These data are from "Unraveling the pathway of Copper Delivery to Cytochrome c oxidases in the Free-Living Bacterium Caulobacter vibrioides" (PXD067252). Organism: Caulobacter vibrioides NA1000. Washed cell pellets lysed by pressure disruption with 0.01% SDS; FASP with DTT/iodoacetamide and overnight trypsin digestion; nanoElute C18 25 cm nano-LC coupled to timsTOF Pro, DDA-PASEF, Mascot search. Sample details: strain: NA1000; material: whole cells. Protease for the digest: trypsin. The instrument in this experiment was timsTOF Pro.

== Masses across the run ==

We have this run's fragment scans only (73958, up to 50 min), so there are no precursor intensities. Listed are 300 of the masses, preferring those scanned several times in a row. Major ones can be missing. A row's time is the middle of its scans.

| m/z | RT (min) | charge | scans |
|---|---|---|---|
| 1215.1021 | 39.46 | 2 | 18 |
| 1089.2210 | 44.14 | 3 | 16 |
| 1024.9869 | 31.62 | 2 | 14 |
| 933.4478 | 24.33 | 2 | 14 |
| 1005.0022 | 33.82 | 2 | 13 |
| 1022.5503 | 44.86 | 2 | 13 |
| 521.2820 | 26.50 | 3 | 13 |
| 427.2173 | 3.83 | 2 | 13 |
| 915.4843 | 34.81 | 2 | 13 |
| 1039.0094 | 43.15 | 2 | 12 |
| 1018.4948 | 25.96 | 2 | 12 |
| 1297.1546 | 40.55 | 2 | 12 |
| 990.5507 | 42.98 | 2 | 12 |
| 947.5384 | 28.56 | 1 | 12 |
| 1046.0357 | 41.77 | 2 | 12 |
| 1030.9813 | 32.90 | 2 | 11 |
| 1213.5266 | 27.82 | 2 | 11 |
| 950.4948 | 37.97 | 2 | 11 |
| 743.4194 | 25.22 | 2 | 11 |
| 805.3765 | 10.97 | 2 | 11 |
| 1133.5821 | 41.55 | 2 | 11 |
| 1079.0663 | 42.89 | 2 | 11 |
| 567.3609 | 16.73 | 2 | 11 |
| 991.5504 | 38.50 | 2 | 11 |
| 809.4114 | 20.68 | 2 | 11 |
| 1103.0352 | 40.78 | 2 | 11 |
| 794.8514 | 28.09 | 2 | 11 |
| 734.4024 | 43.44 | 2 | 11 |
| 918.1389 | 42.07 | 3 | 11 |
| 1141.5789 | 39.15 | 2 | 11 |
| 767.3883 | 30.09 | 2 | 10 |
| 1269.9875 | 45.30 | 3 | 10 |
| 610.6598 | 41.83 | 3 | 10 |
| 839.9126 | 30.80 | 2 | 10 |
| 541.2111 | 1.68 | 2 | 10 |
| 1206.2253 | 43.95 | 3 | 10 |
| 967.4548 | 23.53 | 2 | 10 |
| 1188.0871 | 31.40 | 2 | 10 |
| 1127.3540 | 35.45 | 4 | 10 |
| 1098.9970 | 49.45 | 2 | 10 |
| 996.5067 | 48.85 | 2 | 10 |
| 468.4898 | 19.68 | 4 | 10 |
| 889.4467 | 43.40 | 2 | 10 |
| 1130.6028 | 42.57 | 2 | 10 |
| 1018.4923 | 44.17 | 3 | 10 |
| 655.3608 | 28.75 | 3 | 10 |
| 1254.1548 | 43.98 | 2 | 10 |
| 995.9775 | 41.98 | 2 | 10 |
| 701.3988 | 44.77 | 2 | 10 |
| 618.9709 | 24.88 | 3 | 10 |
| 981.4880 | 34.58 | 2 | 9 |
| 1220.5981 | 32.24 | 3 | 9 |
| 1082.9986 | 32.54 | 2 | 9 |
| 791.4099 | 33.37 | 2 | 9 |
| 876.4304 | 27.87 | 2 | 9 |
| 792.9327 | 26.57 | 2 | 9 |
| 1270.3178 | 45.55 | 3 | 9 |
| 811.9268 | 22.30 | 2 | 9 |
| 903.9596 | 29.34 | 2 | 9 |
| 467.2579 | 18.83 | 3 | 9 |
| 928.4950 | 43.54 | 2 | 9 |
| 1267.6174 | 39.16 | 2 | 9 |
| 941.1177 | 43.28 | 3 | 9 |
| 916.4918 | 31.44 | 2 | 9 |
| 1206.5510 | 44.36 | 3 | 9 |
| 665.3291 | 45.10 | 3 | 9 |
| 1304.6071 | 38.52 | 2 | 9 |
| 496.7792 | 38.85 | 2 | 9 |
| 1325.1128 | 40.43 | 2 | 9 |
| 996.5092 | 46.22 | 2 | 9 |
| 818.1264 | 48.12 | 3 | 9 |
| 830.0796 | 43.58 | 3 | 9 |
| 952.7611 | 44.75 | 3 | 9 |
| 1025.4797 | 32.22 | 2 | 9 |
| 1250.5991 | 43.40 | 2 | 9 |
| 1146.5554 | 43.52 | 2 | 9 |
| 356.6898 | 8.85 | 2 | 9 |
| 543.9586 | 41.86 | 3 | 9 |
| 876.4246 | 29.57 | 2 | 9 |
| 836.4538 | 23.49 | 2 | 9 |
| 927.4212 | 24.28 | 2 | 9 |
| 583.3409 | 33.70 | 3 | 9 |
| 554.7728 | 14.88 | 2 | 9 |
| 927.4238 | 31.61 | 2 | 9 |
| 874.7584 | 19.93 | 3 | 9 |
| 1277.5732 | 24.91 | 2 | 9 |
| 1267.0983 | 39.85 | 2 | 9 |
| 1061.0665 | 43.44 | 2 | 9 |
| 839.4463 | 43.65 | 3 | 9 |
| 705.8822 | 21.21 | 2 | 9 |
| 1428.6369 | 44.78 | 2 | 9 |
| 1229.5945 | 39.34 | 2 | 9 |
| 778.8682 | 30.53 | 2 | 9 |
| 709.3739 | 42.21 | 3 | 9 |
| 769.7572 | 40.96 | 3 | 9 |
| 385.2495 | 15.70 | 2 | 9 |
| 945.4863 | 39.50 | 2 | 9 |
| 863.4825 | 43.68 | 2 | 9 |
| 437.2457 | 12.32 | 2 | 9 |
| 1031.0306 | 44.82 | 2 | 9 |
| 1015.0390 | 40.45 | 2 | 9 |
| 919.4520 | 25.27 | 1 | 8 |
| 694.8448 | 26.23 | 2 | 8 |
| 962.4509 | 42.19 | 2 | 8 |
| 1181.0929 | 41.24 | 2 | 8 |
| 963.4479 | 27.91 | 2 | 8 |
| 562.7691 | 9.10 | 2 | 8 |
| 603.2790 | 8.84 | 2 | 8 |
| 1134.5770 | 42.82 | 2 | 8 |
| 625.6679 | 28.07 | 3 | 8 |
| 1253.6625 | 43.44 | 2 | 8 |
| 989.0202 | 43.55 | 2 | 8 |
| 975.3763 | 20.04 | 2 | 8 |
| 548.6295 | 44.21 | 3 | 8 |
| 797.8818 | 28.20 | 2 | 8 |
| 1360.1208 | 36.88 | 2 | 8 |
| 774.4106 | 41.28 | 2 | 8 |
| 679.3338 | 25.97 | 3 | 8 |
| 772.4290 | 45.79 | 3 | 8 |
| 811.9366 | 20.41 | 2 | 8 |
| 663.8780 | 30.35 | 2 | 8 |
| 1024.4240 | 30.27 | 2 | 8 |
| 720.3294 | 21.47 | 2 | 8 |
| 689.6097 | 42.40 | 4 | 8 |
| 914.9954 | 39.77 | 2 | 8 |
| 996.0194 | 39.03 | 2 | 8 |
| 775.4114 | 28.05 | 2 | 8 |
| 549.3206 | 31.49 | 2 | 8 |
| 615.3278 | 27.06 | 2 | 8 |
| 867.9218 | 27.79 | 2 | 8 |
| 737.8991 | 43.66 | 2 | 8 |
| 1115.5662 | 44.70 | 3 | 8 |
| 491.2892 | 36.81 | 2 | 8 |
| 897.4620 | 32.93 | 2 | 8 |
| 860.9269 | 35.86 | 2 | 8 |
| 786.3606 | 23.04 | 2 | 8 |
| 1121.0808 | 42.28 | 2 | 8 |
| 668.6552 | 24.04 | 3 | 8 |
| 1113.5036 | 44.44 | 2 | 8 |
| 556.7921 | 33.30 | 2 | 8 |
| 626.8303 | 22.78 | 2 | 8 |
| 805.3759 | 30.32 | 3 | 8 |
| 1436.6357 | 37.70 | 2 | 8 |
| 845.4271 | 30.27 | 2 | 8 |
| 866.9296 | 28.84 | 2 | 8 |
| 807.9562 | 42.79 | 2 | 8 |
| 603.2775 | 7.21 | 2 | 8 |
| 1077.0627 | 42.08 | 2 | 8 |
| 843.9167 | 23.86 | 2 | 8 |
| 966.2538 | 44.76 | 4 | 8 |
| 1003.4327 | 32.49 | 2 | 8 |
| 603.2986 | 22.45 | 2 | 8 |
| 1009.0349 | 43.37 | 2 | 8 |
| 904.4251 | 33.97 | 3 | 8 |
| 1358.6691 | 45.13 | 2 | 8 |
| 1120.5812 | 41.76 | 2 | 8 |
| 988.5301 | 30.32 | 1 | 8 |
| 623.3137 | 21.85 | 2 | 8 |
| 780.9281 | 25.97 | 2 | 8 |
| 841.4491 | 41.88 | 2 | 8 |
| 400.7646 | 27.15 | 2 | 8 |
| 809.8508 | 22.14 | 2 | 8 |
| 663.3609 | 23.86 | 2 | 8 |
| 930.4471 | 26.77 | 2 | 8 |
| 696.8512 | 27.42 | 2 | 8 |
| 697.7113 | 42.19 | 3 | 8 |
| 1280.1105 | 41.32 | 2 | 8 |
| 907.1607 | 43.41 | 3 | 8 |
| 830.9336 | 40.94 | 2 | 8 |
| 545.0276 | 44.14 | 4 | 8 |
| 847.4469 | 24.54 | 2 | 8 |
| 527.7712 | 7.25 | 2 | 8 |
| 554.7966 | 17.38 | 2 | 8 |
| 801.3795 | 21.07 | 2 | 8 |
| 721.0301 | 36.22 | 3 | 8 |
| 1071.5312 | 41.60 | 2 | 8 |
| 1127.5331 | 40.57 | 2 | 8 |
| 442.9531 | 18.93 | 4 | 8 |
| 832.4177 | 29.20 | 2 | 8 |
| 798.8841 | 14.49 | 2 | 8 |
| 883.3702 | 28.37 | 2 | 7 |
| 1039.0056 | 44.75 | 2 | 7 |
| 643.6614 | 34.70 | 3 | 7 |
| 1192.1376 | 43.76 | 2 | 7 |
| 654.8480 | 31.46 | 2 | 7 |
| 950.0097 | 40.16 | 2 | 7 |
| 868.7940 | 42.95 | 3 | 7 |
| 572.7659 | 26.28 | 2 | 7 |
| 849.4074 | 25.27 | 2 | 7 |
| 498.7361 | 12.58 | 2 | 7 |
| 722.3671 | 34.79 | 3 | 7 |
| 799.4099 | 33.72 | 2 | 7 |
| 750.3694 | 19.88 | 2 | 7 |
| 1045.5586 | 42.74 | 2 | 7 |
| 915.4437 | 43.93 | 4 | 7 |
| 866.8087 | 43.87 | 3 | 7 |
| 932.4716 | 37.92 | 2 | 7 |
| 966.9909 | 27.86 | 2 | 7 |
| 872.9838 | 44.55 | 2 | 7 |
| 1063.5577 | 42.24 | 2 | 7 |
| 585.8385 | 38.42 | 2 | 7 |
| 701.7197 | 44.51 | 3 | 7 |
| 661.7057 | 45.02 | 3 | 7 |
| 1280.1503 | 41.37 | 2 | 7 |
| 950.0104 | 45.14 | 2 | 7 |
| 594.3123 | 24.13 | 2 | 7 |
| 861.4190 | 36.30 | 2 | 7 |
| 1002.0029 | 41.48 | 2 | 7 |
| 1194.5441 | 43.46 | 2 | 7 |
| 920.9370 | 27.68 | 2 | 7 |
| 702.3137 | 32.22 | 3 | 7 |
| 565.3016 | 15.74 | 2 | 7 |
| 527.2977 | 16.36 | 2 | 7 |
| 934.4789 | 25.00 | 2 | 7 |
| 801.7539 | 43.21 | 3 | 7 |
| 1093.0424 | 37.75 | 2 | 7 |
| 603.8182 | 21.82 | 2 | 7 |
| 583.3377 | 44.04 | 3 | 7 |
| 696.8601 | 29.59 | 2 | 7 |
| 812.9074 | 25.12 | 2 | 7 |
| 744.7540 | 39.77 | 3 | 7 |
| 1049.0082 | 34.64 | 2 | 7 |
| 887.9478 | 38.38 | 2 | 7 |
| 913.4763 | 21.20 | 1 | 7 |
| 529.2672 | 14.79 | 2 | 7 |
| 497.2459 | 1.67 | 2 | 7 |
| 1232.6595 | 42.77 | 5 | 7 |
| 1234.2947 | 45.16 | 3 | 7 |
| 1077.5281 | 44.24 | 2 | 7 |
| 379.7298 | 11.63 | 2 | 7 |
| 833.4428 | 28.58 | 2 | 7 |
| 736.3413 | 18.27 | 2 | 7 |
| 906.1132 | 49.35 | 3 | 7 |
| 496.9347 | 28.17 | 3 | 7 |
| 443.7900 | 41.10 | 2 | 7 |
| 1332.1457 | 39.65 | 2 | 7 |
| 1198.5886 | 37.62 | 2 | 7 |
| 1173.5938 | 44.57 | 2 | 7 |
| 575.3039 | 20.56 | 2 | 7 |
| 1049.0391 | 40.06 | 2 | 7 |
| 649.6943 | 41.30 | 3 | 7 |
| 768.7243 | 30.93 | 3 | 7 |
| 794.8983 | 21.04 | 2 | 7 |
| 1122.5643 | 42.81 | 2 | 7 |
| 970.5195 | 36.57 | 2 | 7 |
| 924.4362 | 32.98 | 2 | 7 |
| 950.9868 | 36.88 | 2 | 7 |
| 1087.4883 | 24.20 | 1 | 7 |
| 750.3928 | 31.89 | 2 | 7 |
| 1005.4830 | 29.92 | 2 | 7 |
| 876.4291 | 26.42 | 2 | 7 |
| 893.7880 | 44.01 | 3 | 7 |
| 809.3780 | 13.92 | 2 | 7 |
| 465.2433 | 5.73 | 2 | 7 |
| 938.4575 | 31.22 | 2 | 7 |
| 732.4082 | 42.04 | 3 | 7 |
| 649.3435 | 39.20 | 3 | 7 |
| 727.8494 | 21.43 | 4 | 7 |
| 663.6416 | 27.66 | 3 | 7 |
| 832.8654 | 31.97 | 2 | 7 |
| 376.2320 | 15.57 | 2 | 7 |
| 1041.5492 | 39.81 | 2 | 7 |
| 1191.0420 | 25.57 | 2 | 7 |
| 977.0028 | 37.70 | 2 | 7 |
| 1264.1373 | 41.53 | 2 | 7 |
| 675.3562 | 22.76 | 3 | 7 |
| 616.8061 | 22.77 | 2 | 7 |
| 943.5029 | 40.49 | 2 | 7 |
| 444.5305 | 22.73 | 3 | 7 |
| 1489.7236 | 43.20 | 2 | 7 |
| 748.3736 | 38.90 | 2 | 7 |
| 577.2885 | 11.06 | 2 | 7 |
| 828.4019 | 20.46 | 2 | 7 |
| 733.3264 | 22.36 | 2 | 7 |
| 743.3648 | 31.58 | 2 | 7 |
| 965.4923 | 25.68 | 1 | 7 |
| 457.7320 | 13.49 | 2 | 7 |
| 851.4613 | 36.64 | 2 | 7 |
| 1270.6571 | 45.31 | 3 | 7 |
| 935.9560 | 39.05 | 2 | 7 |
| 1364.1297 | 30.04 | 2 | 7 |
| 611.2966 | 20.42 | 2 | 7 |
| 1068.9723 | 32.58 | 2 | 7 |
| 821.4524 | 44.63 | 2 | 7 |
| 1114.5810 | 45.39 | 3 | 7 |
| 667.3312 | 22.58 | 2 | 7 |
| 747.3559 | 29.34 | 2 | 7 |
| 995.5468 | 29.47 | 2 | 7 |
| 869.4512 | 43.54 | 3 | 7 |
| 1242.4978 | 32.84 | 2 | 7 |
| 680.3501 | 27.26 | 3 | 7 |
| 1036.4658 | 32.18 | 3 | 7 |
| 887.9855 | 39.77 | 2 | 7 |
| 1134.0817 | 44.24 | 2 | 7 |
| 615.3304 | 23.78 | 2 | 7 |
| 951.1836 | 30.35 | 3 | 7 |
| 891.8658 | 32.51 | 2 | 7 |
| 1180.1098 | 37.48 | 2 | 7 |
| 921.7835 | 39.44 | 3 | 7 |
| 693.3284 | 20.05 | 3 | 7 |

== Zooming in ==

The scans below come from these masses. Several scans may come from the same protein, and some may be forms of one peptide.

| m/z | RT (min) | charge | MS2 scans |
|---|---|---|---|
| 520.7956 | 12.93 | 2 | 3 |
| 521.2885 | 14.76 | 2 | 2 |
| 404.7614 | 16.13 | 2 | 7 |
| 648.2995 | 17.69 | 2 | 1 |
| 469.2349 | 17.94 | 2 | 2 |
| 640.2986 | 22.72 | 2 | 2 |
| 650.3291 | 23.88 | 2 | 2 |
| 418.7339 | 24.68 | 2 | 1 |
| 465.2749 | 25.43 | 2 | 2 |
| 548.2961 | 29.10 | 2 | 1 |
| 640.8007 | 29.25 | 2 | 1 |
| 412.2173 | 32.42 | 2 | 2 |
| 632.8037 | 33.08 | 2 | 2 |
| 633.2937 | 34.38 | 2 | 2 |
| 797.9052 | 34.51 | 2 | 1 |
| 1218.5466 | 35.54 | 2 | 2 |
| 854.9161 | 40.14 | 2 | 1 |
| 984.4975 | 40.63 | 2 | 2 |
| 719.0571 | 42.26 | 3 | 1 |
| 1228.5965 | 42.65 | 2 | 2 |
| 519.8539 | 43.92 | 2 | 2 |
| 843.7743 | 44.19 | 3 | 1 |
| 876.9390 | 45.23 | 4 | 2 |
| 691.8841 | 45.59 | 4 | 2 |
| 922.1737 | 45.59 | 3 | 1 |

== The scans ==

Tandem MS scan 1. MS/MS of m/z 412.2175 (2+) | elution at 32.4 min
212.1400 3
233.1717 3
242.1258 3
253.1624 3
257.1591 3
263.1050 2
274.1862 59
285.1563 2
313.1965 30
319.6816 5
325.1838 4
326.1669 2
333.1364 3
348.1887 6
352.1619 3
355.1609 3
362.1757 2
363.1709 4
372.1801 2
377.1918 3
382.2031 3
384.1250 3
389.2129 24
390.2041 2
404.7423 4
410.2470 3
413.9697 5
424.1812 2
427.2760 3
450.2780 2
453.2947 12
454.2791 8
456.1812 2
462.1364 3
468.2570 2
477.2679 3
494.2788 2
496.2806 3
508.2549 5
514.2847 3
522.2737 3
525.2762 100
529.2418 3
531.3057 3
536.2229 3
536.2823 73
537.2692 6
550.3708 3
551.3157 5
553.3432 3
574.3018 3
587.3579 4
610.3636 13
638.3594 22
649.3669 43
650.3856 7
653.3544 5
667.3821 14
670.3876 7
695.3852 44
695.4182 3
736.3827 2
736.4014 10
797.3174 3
Call: SSLFDVR (99%)
From: Glucans biosynthesis glucosyltransferase H (opgH, B8GX72)
Matched peaks: y2-NH3 (257.1591), y2 (274.1862), y5 2+ (325.1838), internal-SLF (348.1887), y3 (389.2129), y4 (536.2823), y5 (649.3669), y6 (736.4014)

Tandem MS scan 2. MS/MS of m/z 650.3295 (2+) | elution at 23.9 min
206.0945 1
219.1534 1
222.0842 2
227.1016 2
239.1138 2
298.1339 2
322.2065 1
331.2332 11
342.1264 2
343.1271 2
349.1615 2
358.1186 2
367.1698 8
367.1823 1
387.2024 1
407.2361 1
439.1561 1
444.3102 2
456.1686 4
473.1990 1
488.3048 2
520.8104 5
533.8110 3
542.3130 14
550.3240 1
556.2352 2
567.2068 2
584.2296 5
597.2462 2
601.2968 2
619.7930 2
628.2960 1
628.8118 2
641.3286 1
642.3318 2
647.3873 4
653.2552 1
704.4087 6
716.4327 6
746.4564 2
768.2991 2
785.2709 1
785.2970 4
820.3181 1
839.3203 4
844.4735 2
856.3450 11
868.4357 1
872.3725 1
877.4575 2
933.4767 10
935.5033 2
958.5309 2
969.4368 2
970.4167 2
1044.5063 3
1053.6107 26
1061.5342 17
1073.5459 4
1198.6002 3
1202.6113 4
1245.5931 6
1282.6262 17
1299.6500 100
Call: THQGGDTPFLAR (90%)
From: Cyanophycinase (CCNA_00613, A0A0H3C454)
Matched peaks: b2 (239.1138), b3-H2O (349.1615), b3 (367.1698), y6 (704.4087), y9 (933.4767), y10-NH3 (1044.5063), y10 (1061.5342), y11 (1198.6002), p (1299.6500)

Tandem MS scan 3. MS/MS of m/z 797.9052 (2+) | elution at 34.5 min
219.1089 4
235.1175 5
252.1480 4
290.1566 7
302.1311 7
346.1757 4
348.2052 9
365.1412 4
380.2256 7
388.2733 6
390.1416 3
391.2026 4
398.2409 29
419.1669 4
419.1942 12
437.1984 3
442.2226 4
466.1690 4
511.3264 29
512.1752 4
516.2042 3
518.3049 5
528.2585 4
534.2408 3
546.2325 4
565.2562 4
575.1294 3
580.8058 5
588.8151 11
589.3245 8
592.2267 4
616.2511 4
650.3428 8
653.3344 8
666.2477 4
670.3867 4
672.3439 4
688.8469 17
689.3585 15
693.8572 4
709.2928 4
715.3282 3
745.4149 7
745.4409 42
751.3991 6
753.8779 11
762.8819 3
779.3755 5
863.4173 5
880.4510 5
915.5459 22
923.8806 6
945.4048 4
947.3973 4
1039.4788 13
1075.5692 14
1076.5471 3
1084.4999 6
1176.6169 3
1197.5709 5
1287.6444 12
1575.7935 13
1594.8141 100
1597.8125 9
Call: AFAETC(+57.02)GLPHLPGPK (99%)
From: Glucans biosynthesis glucosyltransferase H (opgH, B8GX72)
Matched peaks: b2 (219.1089), internal-LPH (348.2052), y4 (398.2409), b4 (419.1942), y5 (511.3264), y11 2+ (588.8151), y12 2+ (653.3344), y13 2+ (688.8469), y7 (745.4409), y14-NH3 2+ (753.8779), y9 (915.5459), y10 (1075.5692), b10 (1084.4999), y11 (1176.6169), b11 (1197.5709), y12-H2O (1287.6444), p (1594.8141)

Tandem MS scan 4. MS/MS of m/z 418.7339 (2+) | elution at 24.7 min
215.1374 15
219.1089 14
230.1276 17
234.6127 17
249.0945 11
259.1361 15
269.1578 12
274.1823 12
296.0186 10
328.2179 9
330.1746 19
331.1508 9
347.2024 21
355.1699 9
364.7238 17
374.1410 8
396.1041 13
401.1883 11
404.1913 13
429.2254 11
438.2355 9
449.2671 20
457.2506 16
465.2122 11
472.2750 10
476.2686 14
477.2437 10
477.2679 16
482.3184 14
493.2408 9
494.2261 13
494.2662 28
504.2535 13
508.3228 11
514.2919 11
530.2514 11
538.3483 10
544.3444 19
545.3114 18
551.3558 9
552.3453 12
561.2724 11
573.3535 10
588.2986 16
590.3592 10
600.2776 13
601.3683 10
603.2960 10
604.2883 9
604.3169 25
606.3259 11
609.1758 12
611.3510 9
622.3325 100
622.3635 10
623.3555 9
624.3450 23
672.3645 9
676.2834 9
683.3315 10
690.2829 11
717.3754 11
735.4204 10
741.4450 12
Call: TLQFATR (98%)
From: Glucans biosynthesis glucosyltransferase H (opgH, B8GX72)
Matched peaks: b2 (215.1374), y2-NH3 (259.1361), y3-NH3 (330.1746), y3 (347.2024), y4-H2O (476.2686), y4-NH3 (477.2437), y4 (494.2662), y5-H2O (604.3169), y5 (622.3325), y6 (735.4204)

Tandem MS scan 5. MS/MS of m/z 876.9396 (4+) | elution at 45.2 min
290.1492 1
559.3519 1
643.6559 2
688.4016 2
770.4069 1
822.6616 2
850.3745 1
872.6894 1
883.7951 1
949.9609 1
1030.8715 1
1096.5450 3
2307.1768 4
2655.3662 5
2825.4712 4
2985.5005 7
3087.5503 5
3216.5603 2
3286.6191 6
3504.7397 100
Against scan 3, the neutral mass is about 1909.93 Da heavier. Moved by the same mass: scan 3's y7 to 2655.3662 (y25 here), y9 to 2825.4712 (y27 here), y10 to 2985.5005 (y28 here).
Call: AFAETC(+57.02)GLPHLPGPKPFGGEVMSHDALESALLR (90%)
From: Glucans biosynthesis glucosyltransferase H (opgH, B8GX72)
Matched peaks: b3 (290.1492), y5 (559.3519), y18 3+ (643.6559), y6 (688.4016), b8 (850.3745), p-NH3 4+ (872.6894), y25 (2655.3662), y27 (2825.4712), y28 (2985.5005), y31 (3286.6191), p (3504.7397)

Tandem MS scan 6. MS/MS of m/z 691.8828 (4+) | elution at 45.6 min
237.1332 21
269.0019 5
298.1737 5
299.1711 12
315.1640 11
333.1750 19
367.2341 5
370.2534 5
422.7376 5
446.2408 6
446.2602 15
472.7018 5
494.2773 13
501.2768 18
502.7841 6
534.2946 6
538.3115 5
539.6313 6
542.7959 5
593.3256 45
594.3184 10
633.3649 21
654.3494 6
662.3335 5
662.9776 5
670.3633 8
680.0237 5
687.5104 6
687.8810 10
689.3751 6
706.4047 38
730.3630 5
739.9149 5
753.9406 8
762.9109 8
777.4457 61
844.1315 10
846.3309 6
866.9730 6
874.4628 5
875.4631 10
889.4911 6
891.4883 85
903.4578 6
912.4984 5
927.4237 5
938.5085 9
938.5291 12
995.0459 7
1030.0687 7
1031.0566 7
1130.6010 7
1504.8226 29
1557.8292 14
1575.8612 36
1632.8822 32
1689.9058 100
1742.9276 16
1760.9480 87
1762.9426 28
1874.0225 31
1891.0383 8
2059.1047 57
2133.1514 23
Call: VHPSLVPLDHPLAQAGGALNALFIEGK (99%)
From: Homoserine dehydrogenase (CCNA_01447, A0A0H3C7Y3)
Matched peaks: b2 (237.1332), internal-PSL (298.1737), internal-ALN (299.1711), y3-H2O (315.1640), y3 (333.1750), internal-NALF (446.2408), y4 (446.2602), y9-NH3 2+ (494.2773), y9 2+ (502.7841), b5 (534.2946), y10 2+ (538.3115), y5 (593.3256), b6 (633.3649), y6-NH3 (689.3751), y6 (706.4047), y7 (777.4457), y8-NH3 (874.4628), y8 (891.4883), b21 2+ (1030.0687), b14 (1504.8226), b15-H2O (1557.8292), b15 (1575.8612), b16 (1632.8822), b17 (1689.9058), b18-H2O (1742.9276), b18 (1760.9480), b19 (1874.0225), b21 (2059.1047)

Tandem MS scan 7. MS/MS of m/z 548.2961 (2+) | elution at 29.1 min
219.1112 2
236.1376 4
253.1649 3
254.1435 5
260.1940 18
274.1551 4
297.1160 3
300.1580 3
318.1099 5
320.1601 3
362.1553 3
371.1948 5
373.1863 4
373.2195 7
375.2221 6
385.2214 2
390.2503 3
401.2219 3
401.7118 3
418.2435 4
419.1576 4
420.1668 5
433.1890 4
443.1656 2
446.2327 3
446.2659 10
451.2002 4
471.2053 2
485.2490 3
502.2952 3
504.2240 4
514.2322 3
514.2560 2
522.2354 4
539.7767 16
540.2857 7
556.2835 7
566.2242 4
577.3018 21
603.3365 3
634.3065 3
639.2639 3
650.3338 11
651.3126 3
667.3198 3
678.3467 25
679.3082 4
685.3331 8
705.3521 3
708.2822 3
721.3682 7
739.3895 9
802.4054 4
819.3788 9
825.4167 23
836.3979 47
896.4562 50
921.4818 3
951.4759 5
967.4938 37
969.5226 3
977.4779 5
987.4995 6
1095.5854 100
Call: KAAFTMADLK (99%)
From: Glucans biosynthesis glucosyltransferase H (opgH, B8GX72)
Matched peaks: internal-AF (219.1112), b3-H2O (253.1649), y2 (260.1940), internal-ADL (300.1580), internal-MAD (318.1099), internal-AFT (320.1601), y3 (375.2221), a4 (390.2503), b4-NH3 (401.2219), b4 (418.2435), internal-TMAD (419.1576), y4 (446.2659), internal-AFTM (451.2002), p-NH3 2+ (539.7767), y5 (577.3018), b6 (650.3338), y6 (678.3467), b7 (721.3682), b8-NH3 (819.3788), y7 (825.4167), b8 (836.3979), y8 (896.4562), y9 (967.4938), p (1095.5854)

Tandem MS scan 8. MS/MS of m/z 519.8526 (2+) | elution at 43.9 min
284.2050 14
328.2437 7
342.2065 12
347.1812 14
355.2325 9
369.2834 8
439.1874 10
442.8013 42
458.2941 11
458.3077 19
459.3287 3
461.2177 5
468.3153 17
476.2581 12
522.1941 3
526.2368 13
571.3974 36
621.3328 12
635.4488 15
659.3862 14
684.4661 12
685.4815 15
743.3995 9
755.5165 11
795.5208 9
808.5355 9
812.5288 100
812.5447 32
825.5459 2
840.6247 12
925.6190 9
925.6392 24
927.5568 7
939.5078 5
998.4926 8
Call: ILGAILVLAR (99%)
From: Glucans biosynthesis glucosyltransferase H (opgH, B8GX72)
Matched peaks: b4 (355.2325), y4 (458.3077), b5 (468.3153), y5 (571.3974), y6 (684.4661), y7 (755.5165), y8-NH3 (795.5208), y8 (812.5288), y9 (925.6190)

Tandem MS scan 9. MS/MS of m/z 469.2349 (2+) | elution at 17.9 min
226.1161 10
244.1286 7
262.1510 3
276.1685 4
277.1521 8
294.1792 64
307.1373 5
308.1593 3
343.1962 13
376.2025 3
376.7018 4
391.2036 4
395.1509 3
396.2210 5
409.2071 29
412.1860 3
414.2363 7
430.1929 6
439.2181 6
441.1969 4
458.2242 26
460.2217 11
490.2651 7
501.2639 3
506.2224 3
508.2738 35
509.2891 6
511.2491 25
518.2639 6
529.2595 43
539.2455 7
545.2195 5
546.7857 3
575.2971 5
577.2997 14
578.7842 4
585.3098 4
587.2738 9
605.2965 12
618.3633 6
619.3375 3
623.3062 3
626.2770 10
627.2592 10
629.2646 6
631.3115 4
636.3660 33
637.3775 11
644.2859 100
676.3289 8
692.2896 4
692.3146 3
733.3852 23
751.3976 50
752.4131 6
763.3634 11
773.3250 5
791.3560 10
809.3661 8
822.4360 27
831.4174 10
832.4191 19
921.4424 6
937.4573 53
Call: DADKVDFK (99%)
From: Glucans biosynthesis glucosyltransferase H (opgH, B8GX72)
Matched peaks: internal-DK (244.1286), y2-H2O (276.1685), y2-NH3 (277.1521), y2 (294.1792), internal-DKV (343.1962), y6 2+ (376.2025), y3 (409.2071), b4-H2O (412.1860), internal-ADKV (414.2363), b4 (430.1929), internal-DKVD (458.2242), y4-H2O (490.2651), a5 (501.2639), y4 (508.2738), b5-H2O (511.2491), b5 (529.2595), y5-H2O (618.3633), y5-NH3 (619.3375), b6-H2O (626.2770), b6-NH3 (627.2592), y5 (636.3660), b6 (644.2859), y6-H2O (733.3852), y6 (751.3976), a7 (763.3634), b7 (791.3560), y7 (822.4360), p (937.4573)

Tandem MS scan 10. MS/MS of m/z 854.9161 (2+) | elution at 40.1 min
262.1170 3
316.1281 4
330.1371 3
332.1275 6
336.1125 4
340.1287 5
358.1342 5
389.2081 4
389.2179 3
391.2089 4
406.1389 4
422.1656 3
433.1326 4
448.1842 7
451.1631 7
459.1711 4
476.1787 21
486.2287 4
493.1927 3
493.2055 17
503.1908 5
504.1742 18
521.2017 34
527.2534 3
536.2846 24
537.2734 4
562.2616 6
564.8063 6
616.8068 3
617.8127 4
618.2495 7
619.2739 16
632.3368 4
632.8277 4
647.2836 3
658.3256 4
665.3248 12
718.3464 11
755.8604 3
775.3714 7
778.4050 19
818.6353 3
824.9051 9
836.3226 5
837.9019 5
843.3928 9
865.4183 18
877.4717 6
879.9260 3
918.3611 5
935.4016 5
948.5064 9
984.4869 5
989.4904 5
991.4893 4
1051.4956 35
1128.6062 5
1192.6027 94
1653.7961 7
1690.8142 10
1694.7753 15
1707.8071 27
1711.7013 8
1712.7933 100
Call: LSTADGIWFVGGDQSR (90%)
From: Cyanophycinase (CCNA_00613, A0A0H3C454)
Matched peaks: b6-H2O (527.2534), y5 (562.2616), y6 (619.2739), y7 (718.3464), y8 (865.4183), b9 (991.4893), y9 (1051.4956)

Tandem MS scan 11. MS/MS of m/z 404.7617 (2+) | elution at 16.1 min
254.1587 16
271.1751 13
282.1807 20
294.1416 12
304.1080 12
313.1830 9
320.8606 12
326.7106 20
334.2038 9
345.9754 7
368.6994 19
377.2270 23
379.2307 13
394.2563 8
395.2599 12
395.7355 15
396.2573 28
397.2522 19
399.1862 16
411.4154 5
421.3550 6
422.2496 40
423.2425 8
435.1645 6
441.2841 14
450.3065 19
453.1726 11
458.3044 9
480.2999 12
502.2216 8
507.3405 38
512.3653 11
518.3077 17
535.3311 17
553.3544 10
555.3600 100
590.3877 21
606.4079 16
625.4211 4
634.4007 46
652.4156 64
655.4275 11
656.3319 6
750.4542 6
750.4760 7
Call: RPPAIVR (99%)
From: Glucans biosynthesis glucosyltransferase H (opgH, B8GX72)
Matched peaks: b2 (254.1587), internal-PAI (282.1807), y6 2+ (326.7106), internal-PPAI (379.2307), a4 (394.2563), b4 (422.2496), y4-NH3 (441.2841), y4 (458.3044), a5 (507.3405), b5-NH3 (518.3077), b5 (535.3311), y5 (555.3600), a6 (606.4079), b6 (634.4007), y6 (652.4156)

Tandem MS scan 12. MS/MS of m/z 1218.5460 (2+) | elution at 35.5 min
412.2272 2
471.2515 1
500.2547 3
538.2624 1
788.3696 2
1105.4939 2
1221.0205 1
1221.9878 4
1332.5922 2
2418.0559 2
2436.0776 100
Call: EAQGLGYAEADPTMDVGGFDAGHK (60%)
From: Homoserine dehydrogenase (CCNA_01447, A0A0H3C7Y3), if the peptide is right
Matched peaks: y4 (412.2272), b6-H2O (538.2624), y8 (788.3696), b11 (1105.4939), p (2436.0776)

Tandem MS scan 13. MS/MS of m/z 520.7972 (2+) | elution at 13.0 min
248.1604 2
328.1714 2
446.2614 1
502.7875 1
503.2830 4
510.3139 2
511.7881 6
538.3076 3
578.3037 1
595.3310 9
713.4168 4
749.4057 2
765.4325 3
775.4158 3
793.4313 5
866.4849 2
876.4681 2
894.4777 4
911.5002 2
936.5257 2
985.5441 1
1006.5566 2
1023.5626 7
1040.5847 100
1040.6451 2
Call: NGRPIGPTTK (99%)
From: Glucans biosynthesis glucosyltransferase H (opgH, B8GX72)
Matched peaks: y2 (248.1604), b3 (328.1714), y4 (446.2614), y5 (503.2830), a5 (510.3139), p-H2O 2+ (511.7881), b5 (538.3076), b6-NH3 (578.3037), b6 (595.3310), y7 (713.4168), a8 (765.4325), b8-H2O (775.4158), b8 (793.4313), a9 (866.4849), b9-H2O (876.4681), b9 (894.4777), p (1040.5847)

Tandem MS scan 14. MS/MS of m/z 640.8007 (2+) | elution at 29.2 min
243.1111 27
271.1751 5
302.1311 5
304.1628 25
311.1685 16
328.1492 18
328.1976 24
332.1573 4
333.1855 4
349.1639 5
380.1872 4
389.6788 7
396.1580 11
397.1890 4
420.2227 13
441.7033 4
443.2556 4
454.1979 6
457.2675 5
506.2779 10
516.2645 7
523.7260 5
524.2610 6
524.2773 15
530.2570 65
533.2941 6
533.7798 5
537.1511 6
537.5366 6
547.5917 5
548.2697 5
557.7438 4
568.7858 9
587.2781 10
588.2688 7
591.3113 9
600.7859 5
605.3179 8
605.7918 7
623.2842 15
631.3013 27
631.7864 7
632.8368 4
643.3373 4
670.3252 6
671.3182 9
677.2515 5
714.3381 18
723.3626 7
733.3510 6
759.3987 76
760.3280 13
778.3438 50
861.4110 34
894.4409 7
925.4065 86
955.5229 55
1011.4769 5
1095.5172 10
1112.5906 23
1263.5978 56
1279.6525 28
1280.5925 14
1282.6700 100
Call: ANGLFM(+15.99)TPEER (99%)
From: Glucans biosynthesis glucosyltransferase H (opgH, B8GX72)
Matched peaks: b3 (243.1111), y2 (304.1628), internal-TPE (328.1492), y6 2+ (389.6788), internal-FM(+15.99)T (396.1580), y7-H2O 2+ (454.1979), y9-CH4SO 2+ (516.2645), y4 (530.2570), y9 2+ (548.2697), y5 (631.3013), p-H2O 2+ (631.7864), y6-H2O (760.3280), y6 (778.3438), y7-CH4SO (861.4110), y7 (925.4065), y9 (1095.5172), p (1280.5925)

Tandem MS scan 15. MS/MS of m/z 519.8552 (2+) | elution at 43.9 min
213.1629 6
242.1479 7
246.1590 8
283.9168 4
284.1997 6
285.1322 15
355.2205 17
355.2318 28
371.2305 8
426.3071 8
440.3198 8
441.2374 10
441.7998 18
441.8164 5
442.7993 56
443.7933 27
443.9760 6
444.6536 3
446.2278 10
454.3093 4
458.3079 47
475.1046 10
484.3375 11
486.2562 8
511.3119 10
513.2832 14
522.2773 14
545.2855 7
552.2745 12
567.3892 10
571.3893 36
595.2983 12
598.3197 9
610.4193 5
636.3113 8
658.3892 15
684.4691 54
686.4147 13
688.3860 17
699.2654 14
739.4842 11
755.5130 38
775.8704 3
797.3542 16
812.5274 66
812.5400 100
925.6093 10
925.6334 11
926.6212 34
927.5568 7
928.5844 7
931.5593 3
The same precursor as scan 8 and at about the same time. Shared peaks include scan 8's b4, y4, y5, y6, y7, y8 and y9.
Call: ILGAILVLAR (99%)
From: Glucans biosynthesis glucosyltransferase H (opgH, B8GX72)
Matched peaks: internal-LGA (242.1479), y2 (246.1590), b3 (284.1997), b4 (355.2318), y4 (458.3079), y5 (571.3893), y6 (684.4691), y7 (755.5130), y8 (812.5400), y9 (925.6093)

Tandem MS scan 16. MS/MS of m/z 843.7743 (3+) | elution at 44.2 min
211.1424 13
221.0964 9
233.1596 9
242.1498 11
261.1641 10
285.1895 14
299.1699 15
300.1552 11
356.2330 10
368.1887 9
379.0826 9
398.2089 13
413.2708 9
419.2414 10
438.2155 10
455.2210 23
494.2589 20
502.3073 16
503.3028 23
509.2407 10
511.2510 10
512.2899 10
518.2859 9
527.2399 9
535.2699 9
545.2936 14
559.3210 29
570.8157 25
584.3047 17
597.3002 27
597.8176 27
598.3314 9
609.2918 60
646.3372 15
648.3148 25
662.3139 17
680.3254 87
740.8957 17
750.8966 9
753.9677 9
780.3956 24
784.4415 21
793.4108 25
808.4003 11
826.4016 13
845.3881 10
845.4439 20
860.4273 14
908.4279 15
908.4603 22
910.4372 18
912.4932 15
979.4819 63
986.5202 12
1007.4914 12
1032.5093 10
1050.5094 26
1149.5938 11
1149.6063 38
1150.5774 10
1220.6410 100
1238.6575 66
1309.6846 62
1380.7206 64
Call: IFLQGPGAGAGPTAAAVAADIADVM(+15.99)TK (99%)
From: Homoserine dehydrogenase (CCNA_01447, A0A0H3C7Y3)
Matched peaks: internal-LQ (242.1498), b2 (261.1641), internal-LQG (299.1699), internal-ADI (300.1552), b3-H2O (356.2330), y4 (494.2589), b4 (502.3073), y5-CH4SO (545.2936), b5 (559.3210), y5 (609.2918), y13 2+ (646.3372), y6-H2O (662.3139), y6 (680.3254), b8 (784.4415), y7 (793.4108), y8 (908.4279), b10 (912.4932), y9 (979.4819), y10-CH4SO (986.5202), y10-H2O (1032.5093), y10 (1050.5094), y11 (1149.5938), b13-H2O (1149.6063), b13-NH3 (1150.5774), y12 (1220.6410), b14 (1238.6575), b15 (1309.6846), b16 (1380.7206)

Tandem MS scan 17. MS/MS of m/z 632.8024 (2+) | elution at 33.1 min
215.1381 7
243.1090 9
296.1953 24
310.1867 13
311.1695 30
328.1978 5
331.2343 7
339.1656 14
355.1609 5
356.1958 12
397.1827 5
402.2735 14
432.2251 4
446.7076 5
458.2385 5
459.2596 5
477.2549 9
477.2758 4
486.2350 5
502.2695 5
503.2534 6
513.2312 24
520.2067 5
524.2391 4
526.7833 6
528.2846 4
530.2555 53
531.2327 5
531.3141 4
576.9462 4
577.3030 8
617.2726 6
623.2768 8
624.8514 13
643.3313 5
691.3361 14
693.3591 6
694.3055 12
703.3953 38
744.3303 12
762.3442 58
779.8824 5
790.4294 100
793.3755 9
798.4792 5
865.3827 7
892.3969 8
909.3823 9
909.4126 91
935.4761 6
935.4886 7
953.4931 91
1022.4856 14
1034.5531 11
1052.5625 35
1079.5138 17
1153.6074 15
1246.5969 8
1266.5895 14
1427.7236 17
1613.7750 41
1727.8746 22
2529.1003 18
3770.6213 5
Compared with scan 14, the neutral mass is about 16.00 Da lighter. Recurring here: that scan's b3 and y4. Shifted by that mass: scan 14's y6 to 762.3442, y7 to 909.4126, y9 to 1079.5138.
Call: ANGLFMTPEER (98%)
From: Glucans biosynthesis glucosyltransferase H (opgH, B8GX72)
Matched peaks: b3 (243.1090), a4 (328.1978), b4-NH3 (339.1656), b4 (356.1958), internal-NGLF (432.2251), b5-NH3 (486.2350), b5 (503.2534), y4-NH3 (513.2312), y4 (530.2555), b6-NH3 (617.2726), y6-H2O (744.3303), y6 (762.3442), y7-NH3 (892.3969), y7 (909.4126), y8 (1022.4856), y9 (1079.5138)

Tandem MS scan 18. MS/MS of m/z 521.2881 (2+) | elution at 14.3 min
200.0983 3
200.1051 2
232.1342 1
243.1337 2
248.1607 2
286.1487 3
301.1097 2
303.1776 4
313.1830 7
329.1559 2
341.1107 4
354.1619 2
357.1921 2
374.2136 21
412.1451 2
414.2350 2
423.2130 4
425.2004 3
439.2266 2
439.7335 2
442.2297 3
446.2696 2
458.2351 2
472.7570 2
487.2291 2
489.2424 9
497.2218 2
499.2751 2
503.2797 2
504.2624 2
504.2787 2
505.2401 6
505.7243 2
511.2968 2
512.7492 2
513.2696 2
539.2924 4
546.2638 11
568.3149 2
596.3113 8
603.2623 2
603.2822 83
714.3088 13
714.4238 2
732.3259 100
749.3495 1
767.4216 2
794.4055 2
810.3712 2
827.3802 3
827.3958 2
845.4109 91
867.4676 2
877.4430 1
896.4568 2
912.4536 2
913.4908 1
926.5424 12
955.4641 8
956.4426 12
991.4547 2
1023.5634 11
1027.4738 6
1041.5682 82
Against scan 13, this peptide measures about 0.98 Da heavier. The peaks in common include scan 13's y2, y4 and y5. Shifted by that mass: scan 13's b3 to 329.1559, b5 to 539.2924, b6 to 596.3113, b8 to 794.4055.
Call: N(+0.98)GRPIGPTTK (60%)
From: Glucans biosynthesis glucosyltransferase H (opgH, B8GX72), if the peptide is right
Matched peaks: y2 (248.1607), b3 (329.1559), b9-H2O 2+ (439.2266), y4 (446.2696), y5 (503.2797), a5 (511.2968), b5 (539.2924), a6 (568.3149), b6 (596.3113), b8 (794.4055), b9-H2O (877.4430), y9 (926.5424), p (1041.5682)

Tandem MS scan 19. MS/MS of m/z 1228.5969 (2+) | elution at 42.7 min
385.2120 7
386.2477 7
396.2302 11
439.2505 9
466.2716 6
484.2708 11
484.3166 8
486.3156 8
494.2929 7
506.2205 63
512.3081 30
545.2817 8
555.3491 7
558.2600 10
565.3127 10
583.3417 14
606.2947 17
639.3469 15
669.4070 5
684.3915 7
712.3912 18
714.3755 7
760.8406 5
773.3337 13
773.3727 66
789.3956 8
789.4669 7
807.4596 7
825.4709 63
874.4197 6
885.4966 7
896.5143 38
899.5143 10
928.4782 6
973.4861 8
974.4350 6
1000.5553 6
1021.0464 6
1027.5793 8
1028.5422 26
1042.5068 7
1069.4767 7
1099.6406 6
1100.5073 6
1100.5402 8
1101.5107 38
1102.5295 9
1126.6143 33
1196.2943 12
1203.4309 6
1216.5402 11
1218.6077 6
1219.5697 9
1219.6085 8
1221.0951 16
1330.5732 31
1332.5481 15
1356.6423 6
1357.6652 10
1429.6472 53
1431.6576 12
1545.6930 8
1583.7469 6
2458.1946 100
Call: EVIAVAEIAMVDDPETPAVDESR (99%)
From: Cyanophycinase (CCNA_00613, A0A0H3C454)
Matched peaks: b5-H2O (494.2929), y4 (506.2205), b5 (512.3081), a6 (555.3491), b6 (583.3417), a7 (684.3915), b7 (712.3912), y7 (773.3727), b8-H2O (807.4596), b8 (825.4709), y8 (874.4197), b9 (896.5143), y10 (1100.5073), b11 (1126.6143), p-H2O 2+ (1219.6085), y12 (1330.5732), y13 (1429.6472)

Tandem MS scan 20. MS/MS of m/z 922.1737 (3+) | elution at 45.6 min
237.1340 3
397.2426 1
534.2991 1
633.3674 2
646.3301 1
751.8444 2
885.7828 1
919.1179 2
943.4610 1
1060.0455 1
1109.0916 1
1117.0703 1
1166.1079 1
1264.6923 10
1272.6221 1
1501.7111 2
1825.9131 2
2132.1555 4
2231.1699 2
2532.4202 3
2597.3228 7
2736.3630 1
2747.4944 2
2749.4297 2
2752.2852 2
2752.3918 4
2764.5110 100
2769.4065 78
Same neutral mass as scan 6, in a different charge state and at about the same time. Shared peaks include that scan's b2, b5 and b6.
Call: VHPSLVPLDHPLAQAGGALNALFIEGK (60%)
From: Homoserine dehydrogenase (CCNA_01447, A0A0H3C7Y3), if the peptide is right
Matched peaks: b2 (237.1340), b5 (534.2991), b6 (633.3674), y25 2+ (1264.6923), y21 (2132.1555), p (2764.5110)

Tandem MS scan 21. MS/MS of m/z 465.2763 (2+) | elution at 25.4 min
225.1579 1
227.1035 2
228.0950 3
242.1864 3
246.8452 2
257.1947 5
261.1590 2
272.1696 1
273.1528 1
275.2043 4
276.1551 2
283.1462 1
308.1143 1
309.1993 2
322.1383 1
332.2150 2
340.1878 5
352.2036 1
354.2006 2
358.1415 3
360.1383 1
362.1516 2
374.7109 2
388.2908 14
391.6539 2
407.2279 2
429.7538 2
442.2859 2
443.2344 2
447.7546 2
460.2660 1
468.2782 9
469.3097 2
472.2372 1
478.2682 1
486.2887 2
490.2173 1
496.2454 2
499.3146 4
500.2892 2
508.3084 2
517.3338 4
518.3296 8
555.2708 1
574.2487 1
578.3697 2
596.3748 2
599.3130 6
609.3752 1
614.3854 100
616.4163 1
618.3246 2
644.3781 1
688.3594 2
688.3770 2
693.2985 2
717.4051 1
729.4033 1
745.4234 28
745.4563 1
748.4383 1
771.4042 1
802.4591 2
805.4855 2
Call: ALMPELKK (99%)
From: Glucans biosynthesis glucosyltransferase H (opgH, B8GX72)
Matched peaks: internal-PE (227.1035), internal-LK (242.1864), y2-H2O (257.1947), y2 (275.2043), internal-PEL (340.1878), internal-MPE (358.1415), y3 (388.2908), y7 2+ (429.7538), internal-PELK (468.2782), y4-H2O (499.3146), y4 (517.3338), y5-H2O (596.3748), y5 (614.3854), y6 (745.4234)

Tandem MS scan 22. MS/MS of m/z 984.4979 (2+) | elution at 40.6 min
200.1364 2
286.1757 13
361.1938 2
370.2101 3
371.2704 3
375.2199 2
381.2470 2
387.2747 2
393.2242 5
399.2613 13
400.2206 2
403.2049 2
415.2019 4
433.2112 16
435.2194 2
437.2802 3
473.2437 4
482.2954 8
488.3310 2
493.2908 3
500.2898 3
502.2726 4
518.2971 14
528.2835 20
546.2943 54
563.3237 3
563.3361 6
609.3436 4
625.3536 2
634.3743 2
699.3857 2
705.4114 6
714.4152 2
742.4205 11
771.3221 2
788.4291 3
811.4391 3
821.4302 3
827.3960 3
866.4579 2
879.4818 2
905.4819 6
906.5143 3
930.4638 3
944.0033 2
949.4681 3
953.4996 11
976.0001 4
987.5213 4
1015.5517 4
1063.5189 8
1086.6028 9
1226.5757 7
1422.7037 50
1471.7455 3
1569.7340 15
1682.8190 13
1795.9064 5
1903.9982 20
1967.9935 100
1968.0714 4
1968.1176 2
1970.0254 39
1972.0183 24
Call: TAILM(+15.99)PVYNEDAAAVFAR (99%)
From: Glucans biosynthesis glucosyltransferase H (opgH, B8GX72)
Matched peaks: b3 (286.1757), b4-H2O (381.2470), y3 (393.2242), b4 (399.2613), b5-CH4SO (482.2954), b5-H2O (528.2835), b5 (546.2943), y5 (563.3361), y6 (634.3743), y7 (705.4114), b7 (742.4205), b8 (905.4819), y9 (949.4681), p-NH3 2+ (976.0001), y10 (1063.5189), y11 (1226.5757), y13 (1422.7037), y14 (1569.7340), y15 (1682.8190), y16 (1795.9064), p (1967.9935)

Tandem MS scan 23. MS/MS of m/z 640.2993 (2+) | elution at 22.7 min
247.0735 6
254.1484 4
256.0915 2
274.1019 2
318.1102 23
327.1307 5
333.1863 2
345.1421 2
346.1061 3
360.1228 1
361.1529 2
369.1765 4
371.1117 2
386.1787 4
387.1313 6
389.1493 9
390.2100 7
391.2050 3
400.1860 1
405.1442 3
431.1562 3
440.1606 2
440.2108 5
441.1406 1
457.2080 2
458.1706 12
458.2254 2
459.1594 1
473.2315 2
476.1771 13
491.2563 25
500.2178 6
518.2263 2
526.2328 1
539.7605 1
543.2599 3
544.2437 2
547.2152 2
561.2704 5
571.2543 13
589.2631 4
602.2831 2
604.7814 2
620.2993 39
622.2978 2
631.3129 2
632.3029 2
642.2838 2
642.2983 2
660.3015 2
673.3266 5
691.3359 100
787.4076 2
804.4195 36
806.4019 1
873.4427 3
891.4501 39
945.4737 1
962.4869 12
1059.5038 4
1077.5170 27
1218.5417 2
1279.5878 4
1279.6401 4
Call: AMDASIAETGSAR (99%)
From: Glucans biosynthesis glucosyltransferase H (opgH, B8GX72)
Matched peaks: internal-MD (247.0735), internal-DAS-H2O (256.0915), internal-DAS (274.1019), b3 (318.1102), y3 (333.1863), a4 (361.1529), b4 (389.1493), y4 (390.2100), internal-MDAS (405.1442), b5-H2O (458.1706), y10-NH3 2+ (473.2315), b5 (476.1771), y5 (491.2563), a6 (561.2704), b6-H2O (571.2543), b6 (589.2631), y6-H2O (602.2831), y12 2+ (604.7814), y6 (620.2993), a7 (632.3029), b7 (660.3015), y7-H2O (673.3266), y7 (691.3359), y8 (804.4195), y9-H2O (873.4427), y9 (891.4501), y10 (962.4869), y11-H2O (1059.5038), y11 (1077.5170), p (1279.5878)

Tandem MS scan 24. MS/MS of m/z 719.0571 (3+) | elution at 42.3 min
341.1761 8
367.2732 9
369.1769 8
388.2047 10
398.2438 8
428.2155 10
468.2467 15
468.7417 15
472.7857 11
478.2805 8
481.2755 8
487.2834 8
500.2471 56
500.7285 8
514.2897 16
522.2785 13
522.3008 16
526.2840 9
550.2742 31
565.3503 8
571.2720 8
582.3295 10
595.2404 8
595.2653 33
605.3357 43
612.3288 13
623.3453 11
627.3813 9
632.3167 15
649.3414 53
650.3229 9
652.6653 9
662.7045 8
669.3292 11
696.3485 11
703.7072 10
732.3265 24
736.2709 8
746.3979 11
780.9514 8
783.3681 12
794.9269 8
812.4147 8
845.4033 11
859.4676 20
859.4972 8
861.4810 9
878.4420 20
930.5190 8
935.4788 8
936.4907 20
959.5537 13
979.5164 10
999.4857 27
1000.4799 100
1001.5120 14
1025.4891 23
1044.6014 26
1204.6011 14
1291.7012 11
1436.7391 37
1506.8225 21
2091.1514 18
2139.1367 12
Call: GNIQHVPLIALPGLHWM(+15.99)SR (98%)
From: Glucans biosynthesis glucosyltransferase H (opgH, B8GX72)
Matched peaks: y8-CH4SO 2+ (468.2467), b9-NH3 2+ (478.2805), y8 2+ (500.2471), a5 (522.2785), b10 2+ (522.3008), b5 (550.2742), y4 (595.2653), b12 2+ (627.3813), b6-NH3 (632.3167), b6 (649.3414), y5 (732.3265), b7 (746.3979), b15 2+ (780.9514), y14-NH3 2+ (794.9269), y6 (845.4033), b8 (859.4676), y8-CH4SO (935.4788), y8 (999.4857), y13 (1506.8225)

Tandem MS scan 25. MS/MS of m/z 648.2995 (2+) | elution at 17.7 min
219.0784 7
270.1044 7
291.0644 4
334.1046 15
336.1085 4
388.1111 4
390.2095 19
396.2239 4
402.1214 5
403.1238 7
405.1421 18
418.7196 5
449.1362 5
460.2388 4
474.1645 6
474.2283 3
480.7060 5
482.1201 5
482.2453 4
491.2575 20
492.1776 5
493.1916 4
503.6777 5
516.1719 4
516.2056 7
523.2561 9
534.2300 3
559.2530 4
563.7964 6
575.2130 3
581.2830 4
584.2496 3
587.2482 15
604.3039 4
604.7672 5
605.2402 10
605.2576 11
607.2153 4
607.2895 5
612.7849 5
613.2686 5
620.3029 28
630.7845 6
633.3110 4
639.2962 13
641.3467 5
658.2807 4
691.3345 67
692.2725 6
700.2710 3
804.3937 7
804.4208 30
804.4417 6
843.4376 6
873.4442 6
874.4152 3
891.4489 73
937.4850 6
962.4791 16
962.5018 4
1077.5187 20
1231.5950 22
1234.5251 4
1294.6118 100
Compared with scan 23, the neutral mass is about 16.00 Da heavier. Recurring here: scan 23's y4, y5, y6, y7, y8, y9, y10 and y11. Shifted by that mass, divided by the ion's charge: that scan's b3 to 334.1046, b4 to 405.1421, b5 to 492.1776, b6 to 605.2576, y12 2+ to 612.7849.
Call: AM(+15.99)DASIAETGSAR (99%)
From: Glucans biosynthesis glucosyltransferase H (opgH, B8GX72)
Matched peaks: b2 (219.0784), b3 (334.1046), y4 (390.2095), b4 (405.1421), b5-H2O (474.1645), y5-NH3 (474.2283), y5 (491.2575), b5 (492.1776), b6-H2O (587.2482), b6 (605.2576), y12 2+ (612.7849), y6 (620.3029), p-H2O 2+ (639.2962), b7-H2O (658.2807), y7 (691.3345), y8 (804.4208), y9-H2O (873.4442), y9-NH3 (874.4152), y9 (891.4489), y10 (962.4791), y11 (1077.5187)

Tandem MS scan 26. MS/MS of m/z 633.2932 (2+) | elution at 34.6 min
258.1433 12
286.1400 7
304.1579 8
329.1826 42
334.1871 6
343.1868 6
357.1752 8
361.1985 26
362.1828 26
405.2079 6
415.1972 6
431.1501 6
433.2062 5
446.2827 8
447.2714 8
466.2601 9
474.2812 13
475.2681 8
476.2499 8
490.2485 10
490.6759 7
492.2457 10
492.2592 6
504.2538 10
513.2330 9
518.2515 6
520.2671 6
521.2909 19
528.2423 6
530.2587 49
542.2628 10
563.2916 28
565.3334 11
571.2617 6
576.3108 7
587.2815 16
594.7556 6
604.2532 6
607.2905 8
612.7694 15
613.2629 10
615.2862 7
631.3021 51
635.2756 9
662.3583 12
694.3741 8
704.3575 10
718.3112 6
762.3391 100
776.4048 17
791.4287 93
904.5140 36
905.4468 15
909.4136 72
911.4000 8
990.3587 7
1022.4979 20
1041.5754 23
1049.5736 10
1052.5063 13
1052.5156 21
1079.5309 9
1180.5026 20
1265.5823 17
Relative to scan 17, this peptide measures about 0.98 Da heavier. Recurring here: that scan's y4, y6, y7, y8 and y9. Moved by the same mass: that scan's b4 to 357.1752.
Call: AN(+0.98)GLFMTPEER (98%)
From: Glucans biosynthesis glucosyltransferase H (opgH, B8GX72)
Matched peaks: internal-N(+0.98)GL (286.1400), y2 (304.1579), a4 (329.1826), b4 (357.1752), y3-H2O (415.1972), y3 (433.2062), a5 (476.2499), b5 (504.2538), y4-NH3 (513.2330), y4 (530.2587), a6 (607.2905), y5 (631.3021), b6 (635.2756), b7-H2O (718.3112), y6 (762.3391), y7 (909.4136), y8 (1022.4979), y9 (1079.5309), p (1265.5823)

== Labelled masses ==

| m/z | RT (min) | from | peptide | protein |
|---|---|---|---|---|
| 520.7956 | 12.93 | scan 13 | NGRPIGPTTK | opgH |
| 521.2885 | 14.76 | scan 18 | N(+0.98)GRPIGPTTK (uncertain) | opgH, if the peptide is right |
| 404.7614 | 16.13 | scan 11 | RPPAIVR | opgH |
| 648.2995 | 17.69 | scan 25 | AM(+15.99)DASIAETGSAR | opgH |
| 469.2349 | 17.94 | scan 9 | DADKVDFK | opgH |
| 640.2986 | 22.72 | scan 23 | AMDASIAETGSAR | opgH |
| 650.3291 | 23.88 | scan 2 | THQGGDTPFLAR | Cyanophycinase (A0A0H3C454) |
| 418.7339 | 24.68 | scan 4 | TLQFATR | opgH |
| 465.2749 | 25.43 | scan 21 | ALMPELKK | opgH |
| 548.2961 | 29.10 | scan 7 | KAAFTMADLK | opgH |
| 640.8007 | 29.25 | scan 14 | ANGLFM(+15.99)TPEER | opgH |
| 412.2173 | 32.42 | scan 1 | SSLFDVR | opgH |
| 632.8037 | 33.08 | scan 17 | ANGLFMTPEER | opgH |
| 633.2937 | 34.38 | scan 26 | AN(+0.98)GLFMTPEER | opgH |
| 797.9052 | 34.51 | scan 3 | AFAETC(+57.02)GLPHLPGPK | opgH |
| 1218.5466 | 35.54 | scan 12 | EAQGLGYAEADPTMDVGGFDAGHK (uncertain) | Homoserine dehydrogenase (A0A0H3C7Y3), if the peptide is right |
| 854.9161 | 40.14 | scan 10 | LSTADGIWFVGGDQSR | Cyanophycinase (A0A0H3C454) |
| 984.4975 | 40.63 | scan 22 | TAILM(+15.99)PVYNEDAAAVFAR | opgH |
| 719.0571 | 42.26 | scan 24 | GNIQHVPLIALPGLHWM(+15.99)SR | opgH |
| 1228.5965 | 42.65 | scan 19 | EVIAVAEIAMVDDPETPAVDESR | Cyanophycinase (A0A0H3C454) |
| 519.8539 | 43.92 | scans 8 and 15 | ILGAILVLAR | opgH |
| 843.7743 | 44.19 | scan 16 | IFLQGPGAGAGPTAAAVAADIADVM(+15.99)TK | Homoserine dehydrogenase (A0A0H3C7Y3) |
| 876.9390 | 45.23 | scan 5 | AFAETC(+57.02)GLPHLPGPKPFGGEVMSHDALESALLR | opgH |
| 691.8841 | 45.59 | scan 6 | VHPSLVPLDHPLAQAGGALNALFIEGK | Homoserine dehydrogenase (A0A0H3C7Y3) |
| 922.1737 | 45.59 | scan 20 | VHPSLVPLDHPLAQAGGALNALFIEGK (uncertain) | Homoserine dehydrogenase (A0A0H3C7Y3), if the peptide is right |

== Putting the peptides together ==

- Scans 1, 3, 4, 5, 7, 8, 9, 11, 13, 14, 15, 17, 21, 22, 23, 24, 25 and 26: 14 peptides of Glucans biosynthesis glucosyltransferase H (opgH, B8GX72). These scans cover residues 5-11, 145-162, 165-177, 287-293, 324-356, 392-410, 438-454, 485-494, 550-557, 615-632 and 649-658 of its 663 residues. Scan 18 may belong here too.
- Scans 2, 10 and 19: 3 peptides of Cyanophycinase (CCNA_00613, A0A0H3C454). These scans cover residues 128-150, 164-179 and 186-197 of its 447 residues.
- Scans 6 and 16: 2 peptides of Homoserine dehydrogenase (CCNA_01447, A0A0H3C7Y3). These scans cover residues 264-290 and 295-321 of its 429 residues. Scans 12 and 20 may belong here too.